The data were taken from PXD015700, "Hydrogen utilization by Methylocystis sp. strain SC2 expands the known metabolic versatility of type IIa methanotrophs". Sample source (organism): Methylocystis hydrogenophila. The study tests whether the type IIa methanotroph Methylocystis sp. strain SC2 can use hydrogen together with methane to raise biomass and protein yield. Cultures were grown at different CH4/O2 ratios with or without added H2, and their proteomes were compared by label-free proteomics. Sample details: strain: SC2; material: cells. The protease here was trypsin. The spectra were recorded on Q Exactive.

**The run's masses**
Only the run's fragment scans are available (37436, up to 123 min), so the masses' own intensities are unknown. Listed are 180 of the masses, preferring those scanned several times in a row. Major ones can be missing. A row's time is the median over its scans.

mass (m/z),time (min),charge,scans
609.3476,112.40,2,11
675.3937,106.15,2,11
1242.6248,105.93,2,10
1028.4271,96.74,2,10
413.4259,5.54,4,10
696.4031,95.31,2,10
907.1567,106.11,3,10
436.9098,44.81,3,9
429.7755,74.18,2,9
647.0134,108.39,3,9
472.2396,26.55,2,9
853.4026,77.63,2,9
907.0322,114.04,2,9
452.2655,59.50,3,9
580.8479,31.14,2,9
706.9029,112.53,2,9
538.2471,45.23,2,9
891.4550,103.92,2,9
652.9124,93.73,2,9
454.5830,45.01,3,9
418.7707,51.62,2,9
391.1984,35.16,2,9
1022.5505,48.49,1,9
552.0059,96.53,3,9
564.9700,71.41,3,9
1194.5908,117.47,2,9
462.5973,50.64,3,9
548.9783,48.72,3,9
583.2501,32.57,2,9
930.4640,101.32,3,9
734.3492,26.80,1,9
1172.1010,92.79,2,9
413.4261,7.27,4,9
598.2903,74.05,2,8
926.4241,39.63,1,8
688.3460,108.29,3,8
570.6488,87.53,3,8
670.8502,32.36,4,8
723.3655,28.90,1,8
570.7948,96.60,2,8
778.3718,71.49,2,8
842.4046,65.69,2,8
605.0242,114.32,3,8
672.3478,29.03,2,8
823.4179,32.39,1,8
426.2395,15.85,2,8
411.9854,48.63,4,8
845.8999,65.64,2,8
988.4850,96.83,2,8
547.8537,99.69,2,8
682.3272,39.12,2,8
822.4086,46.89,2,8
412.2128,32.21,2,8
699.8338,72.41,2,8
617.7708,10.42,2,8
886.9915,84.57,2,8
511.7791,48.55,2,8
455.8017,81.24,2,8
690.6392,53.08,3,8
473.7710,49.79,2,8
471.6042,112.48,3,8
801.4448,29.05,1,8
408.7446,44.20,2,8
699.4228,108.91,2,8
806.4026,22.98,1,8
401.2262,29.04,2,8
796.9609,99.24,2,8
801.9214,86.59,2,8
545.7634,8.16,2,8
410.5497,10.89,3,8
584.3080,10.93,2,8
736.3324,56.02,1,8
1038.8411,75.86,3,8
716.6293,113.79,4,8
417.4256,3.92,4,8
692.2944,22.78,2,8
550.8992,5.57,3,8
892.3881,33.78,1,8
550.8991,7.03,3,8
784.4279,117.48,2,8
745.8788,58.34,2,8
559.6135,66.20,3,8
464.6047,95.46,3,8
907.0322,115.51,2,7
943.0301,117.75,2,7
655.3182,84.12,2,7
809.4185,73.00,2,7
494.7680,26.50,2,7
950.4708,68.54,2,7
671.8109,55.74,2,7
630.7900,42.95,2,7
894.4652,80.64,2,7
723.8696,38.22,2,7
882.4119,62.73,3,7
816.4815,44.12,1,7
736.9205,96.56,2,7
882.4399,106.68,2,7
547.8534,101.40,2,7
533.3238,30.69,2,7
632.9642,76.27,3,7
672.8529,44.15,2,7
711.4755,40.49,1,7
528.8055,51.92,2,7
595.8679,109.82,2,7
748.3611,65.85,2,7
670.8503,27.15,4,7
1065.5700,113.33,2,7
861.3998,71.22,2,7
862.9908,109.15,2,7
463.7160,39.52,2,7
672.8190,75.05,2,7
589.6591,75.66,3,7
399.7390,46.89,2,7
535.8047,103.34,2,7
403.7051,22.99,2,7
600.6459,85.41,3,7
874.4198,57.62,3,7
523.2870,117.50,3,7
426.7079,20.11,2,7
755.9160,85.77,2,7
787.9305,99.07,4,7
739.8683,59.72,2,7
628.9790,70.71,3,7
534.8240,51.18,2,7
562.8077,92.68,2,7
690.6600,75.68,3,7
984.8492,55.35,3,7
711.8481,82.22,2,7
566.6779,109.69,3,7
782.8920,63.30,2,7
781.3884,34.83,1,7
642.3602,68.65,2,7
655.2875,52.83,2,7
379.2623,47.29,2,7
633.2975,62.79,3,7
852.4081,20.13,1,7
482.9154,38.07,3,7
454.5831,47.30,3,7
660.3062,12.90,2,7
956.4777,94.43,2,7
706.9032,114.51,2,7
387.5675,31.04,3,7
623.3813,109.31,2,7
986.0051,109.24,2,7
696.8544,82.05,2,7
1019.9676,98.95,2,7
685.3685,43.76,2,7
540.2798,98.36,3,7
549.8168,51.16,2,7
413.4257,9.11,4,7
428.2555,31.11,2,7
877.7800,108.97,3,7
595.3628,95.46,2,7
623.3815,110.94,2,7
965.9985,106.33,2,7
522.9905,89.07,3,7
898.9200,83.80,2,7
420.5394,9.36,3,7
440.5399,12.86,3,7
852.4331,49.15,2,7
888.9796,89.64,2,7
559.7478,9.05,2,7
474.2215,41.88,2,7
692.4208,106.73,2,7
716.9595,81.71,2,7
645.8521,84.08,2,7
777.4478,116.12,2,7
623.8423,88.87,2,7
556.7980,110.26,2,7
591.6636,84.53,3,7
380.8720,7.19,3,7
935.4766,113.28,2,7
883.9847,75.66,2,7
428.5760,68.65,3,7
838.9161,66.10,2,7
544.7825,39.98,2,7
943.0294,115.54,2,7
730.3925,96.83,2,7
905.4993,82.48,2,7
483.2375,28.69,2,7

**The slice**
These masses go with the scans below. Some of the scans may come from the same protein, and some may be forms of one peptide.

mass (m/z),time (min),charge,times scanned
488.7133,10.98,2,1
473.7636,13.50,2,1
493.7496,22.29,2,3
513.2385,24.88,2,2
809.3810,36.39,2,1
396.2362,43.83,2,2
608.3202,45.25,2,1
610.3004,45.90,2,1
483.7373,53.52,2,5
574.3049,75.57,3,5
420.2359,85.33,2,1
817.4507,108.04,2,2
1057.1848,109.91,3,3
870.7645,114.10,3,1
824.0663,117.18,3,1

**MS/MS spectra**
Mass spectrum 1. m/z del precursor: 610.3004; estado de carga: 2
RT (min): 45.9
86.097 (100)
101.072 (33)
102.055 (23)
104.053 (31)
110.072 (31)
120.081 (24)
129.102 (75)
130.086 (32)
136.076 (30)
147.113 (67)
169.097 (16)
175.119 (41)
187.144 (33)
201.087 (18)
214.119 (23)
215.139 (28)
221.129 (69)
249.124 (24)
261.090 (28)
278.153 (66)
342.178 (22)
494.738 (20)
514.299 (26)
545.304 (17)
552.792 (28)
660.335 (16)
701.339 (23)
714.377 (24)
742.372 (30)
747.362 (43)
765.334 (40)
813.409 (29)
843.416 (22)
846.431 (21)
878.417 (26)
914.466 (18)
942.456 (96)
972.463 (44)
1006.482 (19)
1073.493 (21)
Call: VNQLQM[Oxidation]WER
Confidence in the match: likely
Protein: YARHG domain-containing protein (F7D13_08970, A0ABX6EJV8, Methylocystis rosea), if the peptide is right
Identified fragments:
86.097 (100) imm L/I
101.072 (33) imm Q
102.055 (23) imm E
104.053 (31) imm M
110.072 (31) ?
120.081 (24) ?
129.102 (75) ?
130.086 (32) ?
136.076 (30) ?
147.113 (67) ?
169.097 (16) ?
175.119 (41) y1
187.144 (33) ?
201.087 (18) ?
214.119 (23) b2
215.139 (28) ?
221.129 (69) ?
249.124 (24) ?
261.090 (28) ?
278.153 (66) ?
342.178 (22) b3
494.738 (20) y7-H2O++
514.299 (26) ?
545.304 (17) ?
552.792 (28) ?
660.335 (16) ?
701.339 (23) y5-CH4SO
714.377 (24) ?
742.372 (30) ?
747.362 (43) ?
765.334 (40) y5
813.409 (29) ?
843.416 (22) ?
846.431 (21) ?
878.417 (26) y6
914.466 (18) ?
942.456 (96) ?
972.463 (44) ?
1006.482 (19) y7
1073.493 (21) ?

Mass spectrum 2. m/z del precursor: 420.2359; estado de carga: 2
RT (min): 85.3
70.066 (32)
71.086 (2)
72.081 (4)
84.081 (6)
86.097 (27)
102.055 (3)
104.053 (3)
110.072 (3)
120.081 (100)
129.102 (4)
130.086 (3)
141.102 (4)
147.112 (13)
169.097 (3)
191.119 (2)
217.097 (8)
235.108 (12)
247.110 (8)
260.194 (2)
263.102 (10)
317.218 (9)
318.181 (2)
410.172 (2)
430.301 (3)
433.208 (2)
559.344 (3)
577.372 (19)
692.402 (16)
Call: FDFLGLK
Confidence in the match: confident
Protein: DNA polymerase III subunit alpha (EHO51_06960, A0A3G8M3F7, Methylocystis rosea)
Identified fragments:
70.066 (32) ?
71.086 (2) ?
72.081 (4) ?
84.081 (6) imm K-NH3
86.097 (27) imm L/I
102.055 (3) ?
104.053 (3) ?
110.072 (3) ?
120.081 (100) imm F
129.102 (4) y1-H2O
130.086 (3) y1-NH3
141.102 (4) ?
147.112 (13) y1
169.097 (3) ?
191.119 (2) ?
217.097 (8) ?
235.108 (12) a2
247.110 (8) ?
260.194 (2) y2
263.102 (10) b2
317.218 (9) y3
318.181 (2) int FLG
410.172 (2) b3
430.301 (3) y4
433.208 (2) int DFLG
559.344 (3) ?
577.372 (19) y5
692.402 (16) y6

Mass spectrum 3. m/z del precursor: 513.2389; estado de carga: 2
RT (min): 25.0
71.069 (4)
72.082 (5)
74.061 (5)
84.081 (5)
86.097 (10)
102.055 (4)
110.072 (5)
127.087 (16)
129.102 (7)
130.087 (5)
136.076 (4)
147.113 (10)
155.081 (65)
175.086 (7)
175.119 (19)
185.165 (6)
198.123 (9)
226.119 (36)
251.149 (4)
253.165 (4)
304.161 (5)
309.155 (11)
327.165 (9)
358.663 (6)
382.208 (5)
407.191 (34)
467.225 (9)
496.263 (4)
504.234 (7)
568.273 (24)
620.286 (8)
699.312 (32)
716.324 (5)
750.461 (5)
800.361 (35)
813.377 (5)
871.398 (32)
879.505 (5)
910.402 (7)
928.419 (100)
Call: PGATMTYER
Confidence in the match: confident
Protein: Methanobactin biosynthesis cassette protein MbnB (mbnB, A0ABX6EJ55, Methylocystis rosea)
Identified fragments:
71.069 (4) ?
72.082 (5) ?
74.061 (5) imm T
84.081 (5) ?
86.097 (10) ?
102.055 (4) imm E
110.072 (5) ?
127.087 (16) a2
129.102 (7) ?
130.087 (5) ?
136.076 (4) imm Y
147.113 (10) ?
155.081 (65) b2
175.086 (7) ?
175.119 (19) y1
185.165 (6) ?
198.123 (9) a3
226.119 (36) b3
251.149 (4) ?
253.165 (4) ?
304.161 (5) y2
309.155 (11) b4-H2O
327.165 (9) b4
358.663 (6) ?
382.208 (5) ?
407.191 (34) ?
467.225 (9) y3
496.263 (4) ?
504.234 (7) precursor-H2O++
568.273 (24) y4
620.286 (8) ?
699.312 (32) y5
716.324 (5) ?
750.461 (5) ?
800.361 (35) y6
813.377 (5) ?
871.398 (32) y7
879.505 (5) ?
910.402 (7) y8-H2O
928.419 (100) y8

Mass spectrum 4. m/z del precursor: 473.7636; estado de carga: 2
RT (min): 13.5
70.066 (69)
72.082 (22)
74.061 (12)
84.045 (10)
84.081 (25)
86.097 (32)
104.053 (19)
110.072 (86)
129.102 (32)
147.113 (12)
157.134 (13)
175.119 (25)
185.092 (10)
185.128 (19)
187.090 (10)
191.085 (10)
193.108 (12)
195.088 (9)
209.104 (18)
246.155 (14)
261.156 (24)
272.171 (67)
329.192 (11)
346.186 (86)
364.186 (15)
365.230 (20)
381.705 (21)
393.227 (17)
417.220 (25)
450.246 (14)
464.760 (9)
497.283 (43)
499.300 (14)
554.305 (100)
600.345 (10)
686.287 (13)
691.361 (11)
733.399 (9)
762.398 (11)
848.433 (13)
Call: LAAHGPAPGR
Confidence in the match: confident
Protein: DNA polymerase III subunit alpha (EHO51_06960, A0A3G8M3F7, Methylocystis rosea)
Identified fragments:
70.066 (69) imm P
72.082 (22) ?
74.061 (12) ?
84.045 (10) ?
84.081 (25) ?
86.097 (32) imm L/I
104.053 (19) ?
110.072 (86) imm H
129.102 (32) ?
147.113 (12) ?
157.134 (13) a2
175.119 (25) y1
185.092 (10) ?
185.128 (19) b2
187.090 (10) ?
191.085 (10) ?
193.108 (12) ?
195.088 (9) int HG
209.104 (18) int AH
246.155 (14) ?
261.156 (24) ?
272.171 (67) ?
329.192 (11) y3
346.186 (86) y7++
364.186 (15) ?
365.230 (20) a4
381.705 (21) y8++
393.227 (17) b4
417.220 (25) y9++
450.246 (14) b5
464.760 (9) precursor-H2O++
497.283 (43) y5
499.300 (14) ?
554.305 (100) y6
600.345 (10) ?
686.287 (13) ?
691.361 (11) y7
733.399 (9) ?
762.398 (11) y8
848.433 (13) ?

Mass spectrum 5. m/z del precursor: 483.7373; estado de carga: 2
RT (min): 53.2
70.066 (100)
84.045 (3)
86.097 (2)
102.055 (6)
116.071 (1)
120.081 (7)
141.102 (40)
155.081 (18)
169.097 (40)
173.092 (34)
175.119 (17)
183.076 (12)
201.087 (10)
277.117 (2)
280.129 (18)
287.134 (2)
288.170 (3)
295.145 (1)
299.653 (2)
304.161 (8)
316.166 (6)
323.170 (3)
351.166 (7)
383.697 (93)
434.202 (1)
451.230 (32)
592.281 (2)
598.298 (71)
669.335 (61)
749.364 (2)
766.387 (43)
Call: EAPAFFER
Confidence in the match: confident
Protein: Methanobactin biosynthesis cassette protein MbnB (mbnB, A0ABX6EJ55, Methylocystis rosea)
Identified fragments:
70.066 (100) imm P
84.045 (3) imm E-H2O
86.097 (2) ?
102.055 (6) a1
116.071 (1) ?
120.081 (7) imm F
141.102 (40) int AP-CO
155.081 (18) ?
169.097 (40) int AP
173.092 (34) a2
175.119 (17) y1
183.076 (12) b2-H2O
201.087 (10) b2
277.117 (2) int FE
280.129 (18) b3-H2O
287.134 (2) y2-NH3
288.170 (3) ?
295.145 (1) int FF
299.653 (2) y4++
304.161 (8) y2
316.166 (6) int PAF
323.170 (3) ?
351.166 (7) b4-H2O
383.697 (93) y6++
434.202 (1) y3-NH3
451.230 (32) y3
592.281 (2) int PAFFE
598.298 (71) y4
669.335 (61) y5
749.364 (2) y6-NH3
766.387 (43) y6

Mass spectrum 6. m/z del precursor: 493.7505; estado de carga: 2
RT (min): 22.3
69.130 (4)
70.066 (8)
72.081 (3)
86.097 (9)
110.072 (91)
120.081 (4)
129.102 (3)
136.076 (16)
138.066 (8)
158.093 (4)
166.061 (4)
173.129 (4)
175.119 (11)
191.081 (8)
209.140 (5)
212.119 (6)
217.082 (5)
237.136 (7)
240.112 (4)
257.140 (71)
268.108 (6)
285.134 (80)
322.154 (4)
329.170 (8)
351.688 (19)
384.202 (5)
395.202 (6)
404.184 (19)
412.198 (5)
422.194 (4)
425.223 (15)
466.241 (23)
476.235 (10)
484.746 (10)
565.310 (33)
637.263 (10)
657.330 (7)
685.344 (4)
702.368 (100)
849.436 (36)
Call: HFHVAGYR
Confidence in the match: confident
Protein: Methanobactin biosynthesis cassette protein MbnB (mbnB, A0ABX6EJ55, Methylocystis rosea)
Identified fragments:
69.130 (4) ?
70.066 (8) ?
72.081 (3) imm V
86.097 (9) ?
110.072 (91) imm H
120.081 (4) imm F
129.102 (3) ?
136.076 (16) imm Y
138.066 (8) ?
158.093 (4) y1-NH3
166.061 (4) ?
173.129 (4) ?
175.119 (11) y1
191.081 (8) ?
209.140 (5) int HV-CO
212.119 (6) ?
217.082 (5) ?
237.136 (7) int HV
240.112 (4) ?
257.140 (71) a2
268.108 (6) ?
285.134 (80) b2
322.154 (4) ?
329.170 (8) ?
351.688 (19) y6++
384.202 (5) int FHV
395.202 (6) y3
404.184 (19) b3-H2O
412.198 (5) ?
422.194 (4) b3
425.223 (15) y7++
466.241 (23) y4
476.235 (10) ?
484.746 (10) precursor-H2O++
565.310 (33) y5
637.263 (10) ?
657.330 (7) ?
685.344 (4) y6-NH3
702.368 (100) y6
849.436 (36) y7

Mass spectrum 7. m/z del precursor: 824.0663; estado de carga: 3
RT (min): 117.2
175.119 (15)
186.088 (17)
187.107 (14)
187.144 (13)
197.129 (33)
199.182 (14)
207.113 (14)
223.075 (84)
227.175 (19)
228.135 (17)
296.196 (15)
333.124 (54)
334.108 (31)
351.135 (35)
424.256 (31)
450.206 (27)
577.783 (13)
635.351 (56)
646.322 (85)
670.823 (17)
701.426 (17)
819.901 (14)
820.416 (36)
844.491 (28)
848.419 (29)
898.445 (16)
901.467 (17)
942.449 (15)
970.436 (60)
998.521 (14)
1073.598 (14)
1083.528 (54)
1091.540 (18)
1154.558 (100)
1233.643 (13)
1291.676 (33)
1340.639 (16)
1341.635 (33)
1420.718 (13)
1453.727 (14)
Call: DANTHFGGGILAWLNAGQPVVEGM[Oxidation]
Confidence in the match: probable
Protein: Rhodanese domain-containing protein (LMG27198_05450, A0A9W6LQK2, Methylocystis echinoides)
Identified fragments:
175.119 (15) ?
186.088 (17) ?
187.107 (14) ?
187.144 (13) ?
197.129 (33) ?
199.182 (14) ?
207.113 (14) ?
223.075 (84) y2
227.175 (19) ?
228.135 (17) int GGI
296.196 (15) int PVV
333.124 (54) ?
334.108 (31) y3-H2O
351.135 (35) ?
424.256 (31) int QPVV
450.206 (27) ?
577.783 (13) b12++
635.351 (56) ?
646.322 (85) ?
670.823 (17) b13++
701.426 (17) ?
819.901 (14) b16++
820.416 (36) ?
844.491 (28) ?
848.419 (29) b17++
898.445 (16) ?
901.467 (17) ?
942.449 (15) a10
970.436 (60) b10
998.521 (14) ?
1073.598 (14) ?
1083.528 (54) b11
1091.540 (18) ?
1154.558 (100) b12
1233.643 (13) ?
1291.676 (33) ?
1340.639 (16) b13
1341.635 (33) ?
1420.718 (13) ?
1453.727 (14) b14

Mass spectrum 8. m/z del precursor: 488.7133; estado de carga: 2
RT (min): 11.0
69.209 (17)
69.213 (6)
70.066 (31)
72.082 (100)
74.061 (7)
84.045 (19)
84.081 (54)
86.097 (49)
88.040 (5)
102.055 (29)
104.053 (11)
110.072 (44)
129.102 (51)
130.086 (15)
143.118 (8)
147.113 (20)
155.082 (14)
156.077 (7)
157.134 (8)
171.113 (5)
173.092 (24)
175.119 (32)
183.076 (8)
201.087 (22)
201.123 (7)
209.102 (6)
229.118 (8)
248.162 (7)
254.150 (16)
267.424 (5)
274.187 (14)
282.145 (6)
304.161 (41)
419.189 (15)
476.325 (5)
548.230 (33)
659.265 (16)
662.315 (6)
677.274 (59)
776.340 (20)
Call: EAVEEDER
Confidence in the match: confident
Protein: DNA polymerase III subunit alpha (EHO51_06960, A0A3G8M3F7, Methylocystis rosea)
Identified fragments:
69.209 (17) ?
69.213 (6) ?
70.066 (31) ?
72.082 (100) imm V
74.061 (7) ?
84.045 (19) imm E-H2O
84.081 (54) ?
86.097 (49) ?
88.040 (5) imm D
102.055 (29) a1
104.053 (11) ?
110.072 (44) ?
129.102 (51) ?
130.086 (15) ?
143.118 (8) int AV-CO
147.113 (20) ?
155.082 (14) ?
156.077 (7) ?
157.134 (8) ?
171.113 (5) int AV
173.092 (24) a2
175.119 (32) y1
183.076 (8) b2-H2O
201.087 (22) b2
201.123 (7) int VE-CO
209.102 (6) ?
229.118 (8) int VE
248.162 (7) ?
254.150 (16) ?
267.424 (5) ?
274.187 (14) ?
282.145 (6) b3-H2O
304.161 (41) y2
419.189 (15) y3
476.325 (5) ?
548.230 (33) y4
659.265 (16) y5-H2O
662.315 (6) ?
677.274 (59) y5
776.340 (20) y6

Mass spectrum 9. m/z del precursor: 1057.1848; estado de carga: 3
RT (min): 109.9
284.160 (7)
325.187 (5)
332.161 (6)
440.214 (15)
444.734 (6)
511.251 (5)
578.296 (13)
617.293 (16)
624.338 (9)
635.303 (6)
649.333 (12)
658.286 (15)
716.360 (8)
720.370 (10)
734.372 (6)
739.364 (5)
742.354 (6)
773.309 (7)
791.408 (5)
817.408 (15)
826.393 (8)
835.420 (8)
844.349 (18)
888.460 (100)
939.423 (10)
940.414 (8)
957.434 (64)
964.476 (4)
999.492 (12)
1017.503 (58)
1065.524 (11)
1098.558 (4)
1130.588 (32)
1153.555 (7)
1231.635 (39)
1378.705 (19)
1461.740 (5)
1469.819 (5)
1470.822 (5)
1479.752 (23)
Call: unknown

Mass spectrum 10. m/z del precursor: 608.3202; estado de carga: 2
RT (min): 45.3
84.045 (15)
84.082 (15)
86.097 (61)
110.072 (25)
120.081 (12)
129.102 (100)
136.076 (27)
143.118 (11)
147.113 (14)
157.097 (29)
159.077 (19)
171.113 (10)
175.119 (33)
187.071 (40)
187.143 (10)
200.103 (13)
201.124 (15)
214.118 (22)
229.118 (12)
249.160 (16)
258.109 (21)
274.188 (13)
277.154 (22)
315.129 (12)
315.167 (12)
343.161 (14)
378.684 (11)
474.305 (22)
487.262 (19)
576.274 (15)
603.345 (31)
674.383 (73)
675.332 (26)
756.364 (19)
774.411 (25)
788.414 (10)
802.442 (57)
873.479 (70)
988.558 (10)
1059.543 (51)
Call: GVGEAQAESLVR
Confidence in the match: confident
Protein: DNA polymerase III subunit alpha (EHO51_06960, A0A3G8M3F7, Methylocystis rosea)
Identified fragments:
84.045 (15) imm E-H2O
84.082 (15) ?
86.097 (61) imm L/I
110.072 (25) ?
120.081 (12) ?
129.102 (100) a2
136.076 (27) ?
143.118 (11) ?
147.113 (14) ?
157.097 (29) b2
159.077 (19) int GE-CO
171.113 (10) ?
175.119 (33) y1
187.071 (40) int GE
187.143 (10) ?
200.103 (13) int AQ
201.124 (15) int SL
214.118 (22) b3
229.118 (12) ?
249.160 (16) ?
258.109 (21) int GEA
274.188 (13) y2
277.154 (22) ?
315.129 (12) ?
315.167 (12) a4
343.161 (14) b4
378.684 (11) ?
474.305 (22) y4
487.262 (19) ?
576.274 (15) ?
603.345 (31) y5
674.383 (73) y6
675.332 (26) ?
756.364 (19) ?
774.411 (25) ?
788.414 (10) ?
802.442 (57) y7
873.479 (70) y8
988.558 (10) ?
1059.543 (51) y10

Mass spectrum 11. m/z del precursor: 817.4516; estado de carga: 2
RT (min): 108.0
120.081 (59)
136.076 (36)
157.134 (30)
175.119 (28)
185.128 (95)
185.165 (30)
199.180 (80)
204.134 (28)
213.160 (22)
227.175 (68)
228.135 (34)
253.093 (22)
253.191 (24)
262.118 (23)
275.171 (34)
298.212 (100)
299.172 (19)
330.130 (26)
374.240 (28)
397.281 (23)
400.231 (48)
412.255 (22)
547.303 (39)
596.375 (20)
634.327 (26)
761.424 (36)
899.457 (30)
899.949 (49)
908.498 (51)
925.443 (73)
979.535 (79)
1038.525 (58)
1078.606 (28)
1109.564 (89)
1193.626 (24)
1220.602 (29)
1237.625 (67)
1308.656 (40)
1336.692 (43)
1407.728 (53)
Call: LAIVQALYQMEVAGK
Confidence in the match: confident
Protein: Transcription antitermination protein NusB (nusB, A0ABX6EKX7, Methylocystis rosea)
Identified fragments:
120.081 (59) ?
136.076 (36) imm Y
157.134 (30) a2
175.119 (28) ?
185.128 (95) b2
185.165 (30) int IV-CO
199.180 (80) ?
204.134 (28) y2
213.160 (22) int IV
227.175 (68) ?
228.135 (34) int VQ
253.093 (22) ?
253.191 (24) ?
262.118 (23) ?
275.171 (34) y3
298.212 (100) b3
299.172 (19) int VQA
330.130 (26) ?
374.240 (28) y4
397.281 (23) b4
400.231 (48) ?
412.255 (22) int AIVQ
547.303 (39) ?
596.375 (20) b6
634.327 (26) y6
761.424 (36) ?
899.457 (30) ?
899.949 (49) ?
908.498 (51) ?
925.443 (73) y8
979.535 (79) ?
1038.525 (58) y9
1078.606 (28) ?
1109.564 (89) y10
1193.626 (24) ?
1220.602 (29) y11-NH3
1237.625 (67) y11
1308.656 (40) ?
1336.692 (43) y12
1407.728 (53) ?

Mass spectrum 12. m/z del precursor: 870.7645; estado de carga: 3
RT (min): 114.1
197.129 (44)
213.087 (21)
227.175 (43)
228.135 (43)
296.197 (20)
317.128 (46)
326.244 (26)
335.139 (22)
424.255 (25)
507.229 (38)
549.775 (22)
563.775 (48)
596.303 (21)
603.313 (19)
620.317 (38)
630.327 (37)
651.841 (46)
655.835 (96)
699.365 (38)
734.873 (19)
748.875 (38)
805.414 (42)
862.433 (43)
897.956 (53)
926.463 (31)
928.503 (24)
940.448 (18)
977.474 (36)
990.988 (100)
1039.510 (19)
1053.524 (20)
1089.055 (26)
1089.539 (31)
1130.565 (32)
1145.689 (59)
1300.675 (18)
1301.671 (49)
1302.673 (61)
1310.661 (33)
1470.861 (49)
Call: RDANTHFGGGILAWLNAGQPVVEGM
Confidence in the match: probable
Protein: Rhodanese domain-containing protein (LMG27198_05450, A0A9W6LQK2, Methylocystis echinoides)
Identified fragments:
197.129 (44) ?
213.087 (21) ?
227.175 (43) ?
228.135 (43) int GGI
296.197 (20) int PVV
317.128 (46) ?
326.244 (26) ?
335.139 (22) ?
424.255 (25) int QPVV
507.229 (38) b10++
549.775 (22) ?
563.775 (48) b11++
596.303 (21) ?
603.313 (19) ?
620.317 (38) b12++
630.327 (37) ?
651.841 (46) ?
655.835 (96) b13++
699.365 (38) ?
734.873 (19) ?
748.875 (38) b14++
805.414 (42) b15++
862.433 (43) b16++
897.956 (53) b17++
926.463 (31) b18++
928.503 (24) ?
940.448 (18) ?
977.474 (36) ?
990.988 (100) ?
1039.510 (19) ?
1053.524 (20) ?
1089.055 (26) ?
1089.539 (31) ?
1130.565 (32) ?
1145.689 (59) ?
1300.675 (18) ?
1301.671 (49) ?
1302.673 (61) ?
1310.661 (33) b13
1470.861 (49) ?

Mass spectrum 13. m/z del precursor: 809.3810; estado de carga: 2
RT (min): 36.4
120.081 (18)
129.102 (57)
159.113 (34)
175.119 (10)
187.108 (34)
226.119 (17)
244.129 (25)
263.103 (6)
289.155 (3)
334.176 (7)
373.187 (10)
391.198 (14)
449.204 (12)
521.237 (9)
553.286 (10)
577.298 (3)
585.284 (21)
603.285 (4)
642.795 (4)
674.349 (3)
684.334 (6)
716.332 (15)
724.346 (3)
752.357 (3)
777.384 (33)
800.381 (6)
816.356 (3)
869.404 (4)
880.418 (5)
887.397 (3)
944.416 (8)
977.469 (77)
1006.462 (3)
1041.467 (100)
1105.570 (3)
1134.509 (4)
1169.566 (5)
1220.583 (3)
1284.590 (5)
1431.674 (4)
Call: SVFDKPGATM[Oxidation]TYER
Confidence in the match: confident
Protein: Methanobactin biosynthesis cassette protein MbnB (mbnB, A0ABX6EJ55, Methylocystis rosea)
Identified fragments:
120.081 (18) imm F
129.102 (57) ?
159.113 (34) a2
175.119 (10) y1
187.108 (34) b2
226.119 (17) int PGA
244.129 (25) int DK
263.103 (6) int FD
289.155 (3) ?
334.176 (7) b3
373.187 (10) ?
391.198 (14) int FDK
449.204 (12) b4
521.237 (9) y9++
553.286 (10) y10-CH4SO++
577.298 (3) b5
585.284 (21) y10++
603.285 (4) ?
642.795 (4) y11++
674.349 (3) b6
684.334 (6) y12-CH4SO++
716.332 (15) y12++
724.346 (3) ?
752.357 (3) y6-CH4SO
777.384 (33) precursor-CH4SO++
800.381 (6) precursor-H2O++
816.356 (3) y6
869.404 (4) ?
880.418 (5) y8-CH4SO
887.397 (3) y7
944.416 (8) y8
977.469 (77) y9-CH4SO
1006.462 (3) ?
1041.467 (100) y9
1105.570 (3) y10-CH4SO
1134.509 (4) b11-NH3
1169.566 (5) y10
1220.583 (3) y11-CH4SO
1284.590 (5) y11
1431.674 (4) ?

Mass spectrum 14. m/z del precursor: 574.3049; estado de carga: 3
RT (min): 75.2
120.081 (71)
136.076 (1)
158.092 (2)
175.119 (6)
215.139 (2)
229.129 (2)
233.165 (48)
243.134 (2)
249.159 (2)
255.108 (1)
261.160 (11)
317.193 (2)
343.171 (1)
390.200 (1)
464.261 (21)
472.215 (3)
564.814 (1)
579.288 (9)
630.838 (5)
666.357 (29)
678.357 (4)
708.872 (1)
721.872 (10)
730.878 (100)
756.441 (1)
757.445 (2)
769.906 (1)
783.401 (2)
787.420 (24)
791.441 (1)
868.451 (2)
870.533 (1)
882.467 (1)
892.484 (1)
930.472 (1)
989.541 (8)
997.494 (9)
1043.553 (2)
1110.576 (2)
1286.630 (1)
Call: FLEADRPTLVDFAAR
Confidence in the match: confident
Protein: Methanobactin biosynthesis cassette protein MbnB (mbnB, A0ABX6EJ55, Methylocystis rosea)
Identified fragments:
120.081 (71) imm F
136.076 (1) ?
158.092 (2) y1-NH3
175.119 (6) y1
215.139 (2) int TL
229.129 (2) y2-NH3
233.165 (48) a2
243.134 (2) int LE
249.159 (2) ?
255.108 (1) ?
261.160 (11) b2
317.193 (2) y3
343.171 (1) int ADR
390.200 (1) b3
464.261 (21) y4
472.215 (3) int EADR
564.814 (1) y10-NH3++
579.288 (9) y5
630.838 (5) y11++
666.357 (29) y12++
678.357 (4) y6
708.872 (1) ?
721.872 (10) y13-H2O++
730.878 (100) y13++
756.441 (1) ?
757.445 (2) ?
769.906 (1) ?
783.401 (2) ?
787.420 (24) y14++
791.441 (1) y7
868.451 (2) ?
870.533 (1) ?
882.467 (1) ?
892.484 (1) y8
930.472 (1) b8
989.541 (8) y9
997.494 (9) ?
1043.553 (2) b9
1110.576 (2) ?
1286.630 (1) ?

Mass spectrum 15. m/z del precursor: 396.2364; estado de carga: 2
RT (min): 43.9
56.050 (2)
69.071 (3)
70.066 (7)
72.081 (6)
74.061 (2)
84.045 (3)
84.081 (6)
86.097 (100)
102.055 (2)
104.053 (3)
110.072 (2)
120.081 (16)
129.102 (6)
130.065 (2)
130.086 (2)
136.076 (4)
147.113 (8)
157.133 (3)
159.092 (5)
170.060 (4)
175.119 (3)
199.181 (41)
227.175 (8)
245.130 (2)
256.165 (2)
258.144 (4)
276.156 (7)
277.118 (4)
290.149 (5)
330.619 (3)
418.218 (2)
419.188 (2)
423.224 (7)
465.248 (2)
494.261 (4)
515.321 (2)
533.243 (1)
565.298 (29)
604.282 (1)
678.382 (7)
Call: unassigned

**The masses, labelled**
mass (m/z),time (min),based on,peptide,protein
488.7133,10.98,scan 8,EAVEEDER,DNA polymerase III subunit alpha (A0A3G8M3F7)
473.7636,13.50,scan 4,LAAHGPAPGR,DNA polymerase III subunit alpha (A0A3G8M3F7)
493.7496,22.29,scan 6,HFHVAGYR,mbnB
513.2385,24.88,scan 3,PGATMTYER,mbnB
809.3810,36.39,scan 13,SVFDKPGATM[Oxidation]TYER,mbnB
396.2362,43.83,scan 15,no label,-
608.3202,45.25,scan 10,GVGEAQAESLVR,DNA polymerase III subunit alpha (A0A3G8M3F7)
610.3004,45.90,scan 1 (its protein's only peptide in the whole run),VNQLQM[Oxidation]WER (uncertain),"YARHG domain-containing protein (A0ABX6EJV8), if the peptide is right (rests on one peptide)"
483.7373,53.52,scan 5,EAPAFFER,mbnB
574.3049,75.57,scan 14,FLEADRPTLVDFAAR,mbnB
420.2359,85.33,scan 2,FDFLGLK,DNA polymerase III subunit alpha (A0A3G8M3F7)
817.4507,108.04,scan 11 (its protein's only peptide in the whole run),LAIVQALYQMEVAGK,nusB (rests on one peptide)
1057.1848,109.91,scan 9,no label,-
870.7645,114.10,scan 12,RDANTHFGGGILAWLNAGQPVVEGM,Rhodanese domain-containing protein (A0A9W6LQK2)
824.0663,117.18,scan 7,DANTHFGGGILAWLNAGQPVVEGM[Oxidation],Rhodanese domain-containing protein (A0A9W6LQK2)

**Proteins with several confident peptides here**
- Scans 2, 4, 8 and 10: 4 peptides of DNA polymerase III subunit alpha (EHO51_06960, A0A3G8M3F7, Methylocystis rosea). These scans cover residues 320-329, 498-505, 569-575 and 847-858 of its 1153 residues.
- Scans 3, 5, 6, 13 and 14: 5 peptides of Methanobactin biosynthesis cassette protein MbnB (mbnB, A0ABX6EJ55, Methylocystis rosea). These scans cover residues 60-74, 145-152, 191-198 and 228-241 of its 275 residues.
- Scans 7 and 12: 2 peptides of Rhodanese domain-containing protein (LMG27198_05450, A0A9W6LQK2, Methylocystis echinoides). These scans cover residues 86-110 of its 110 residues.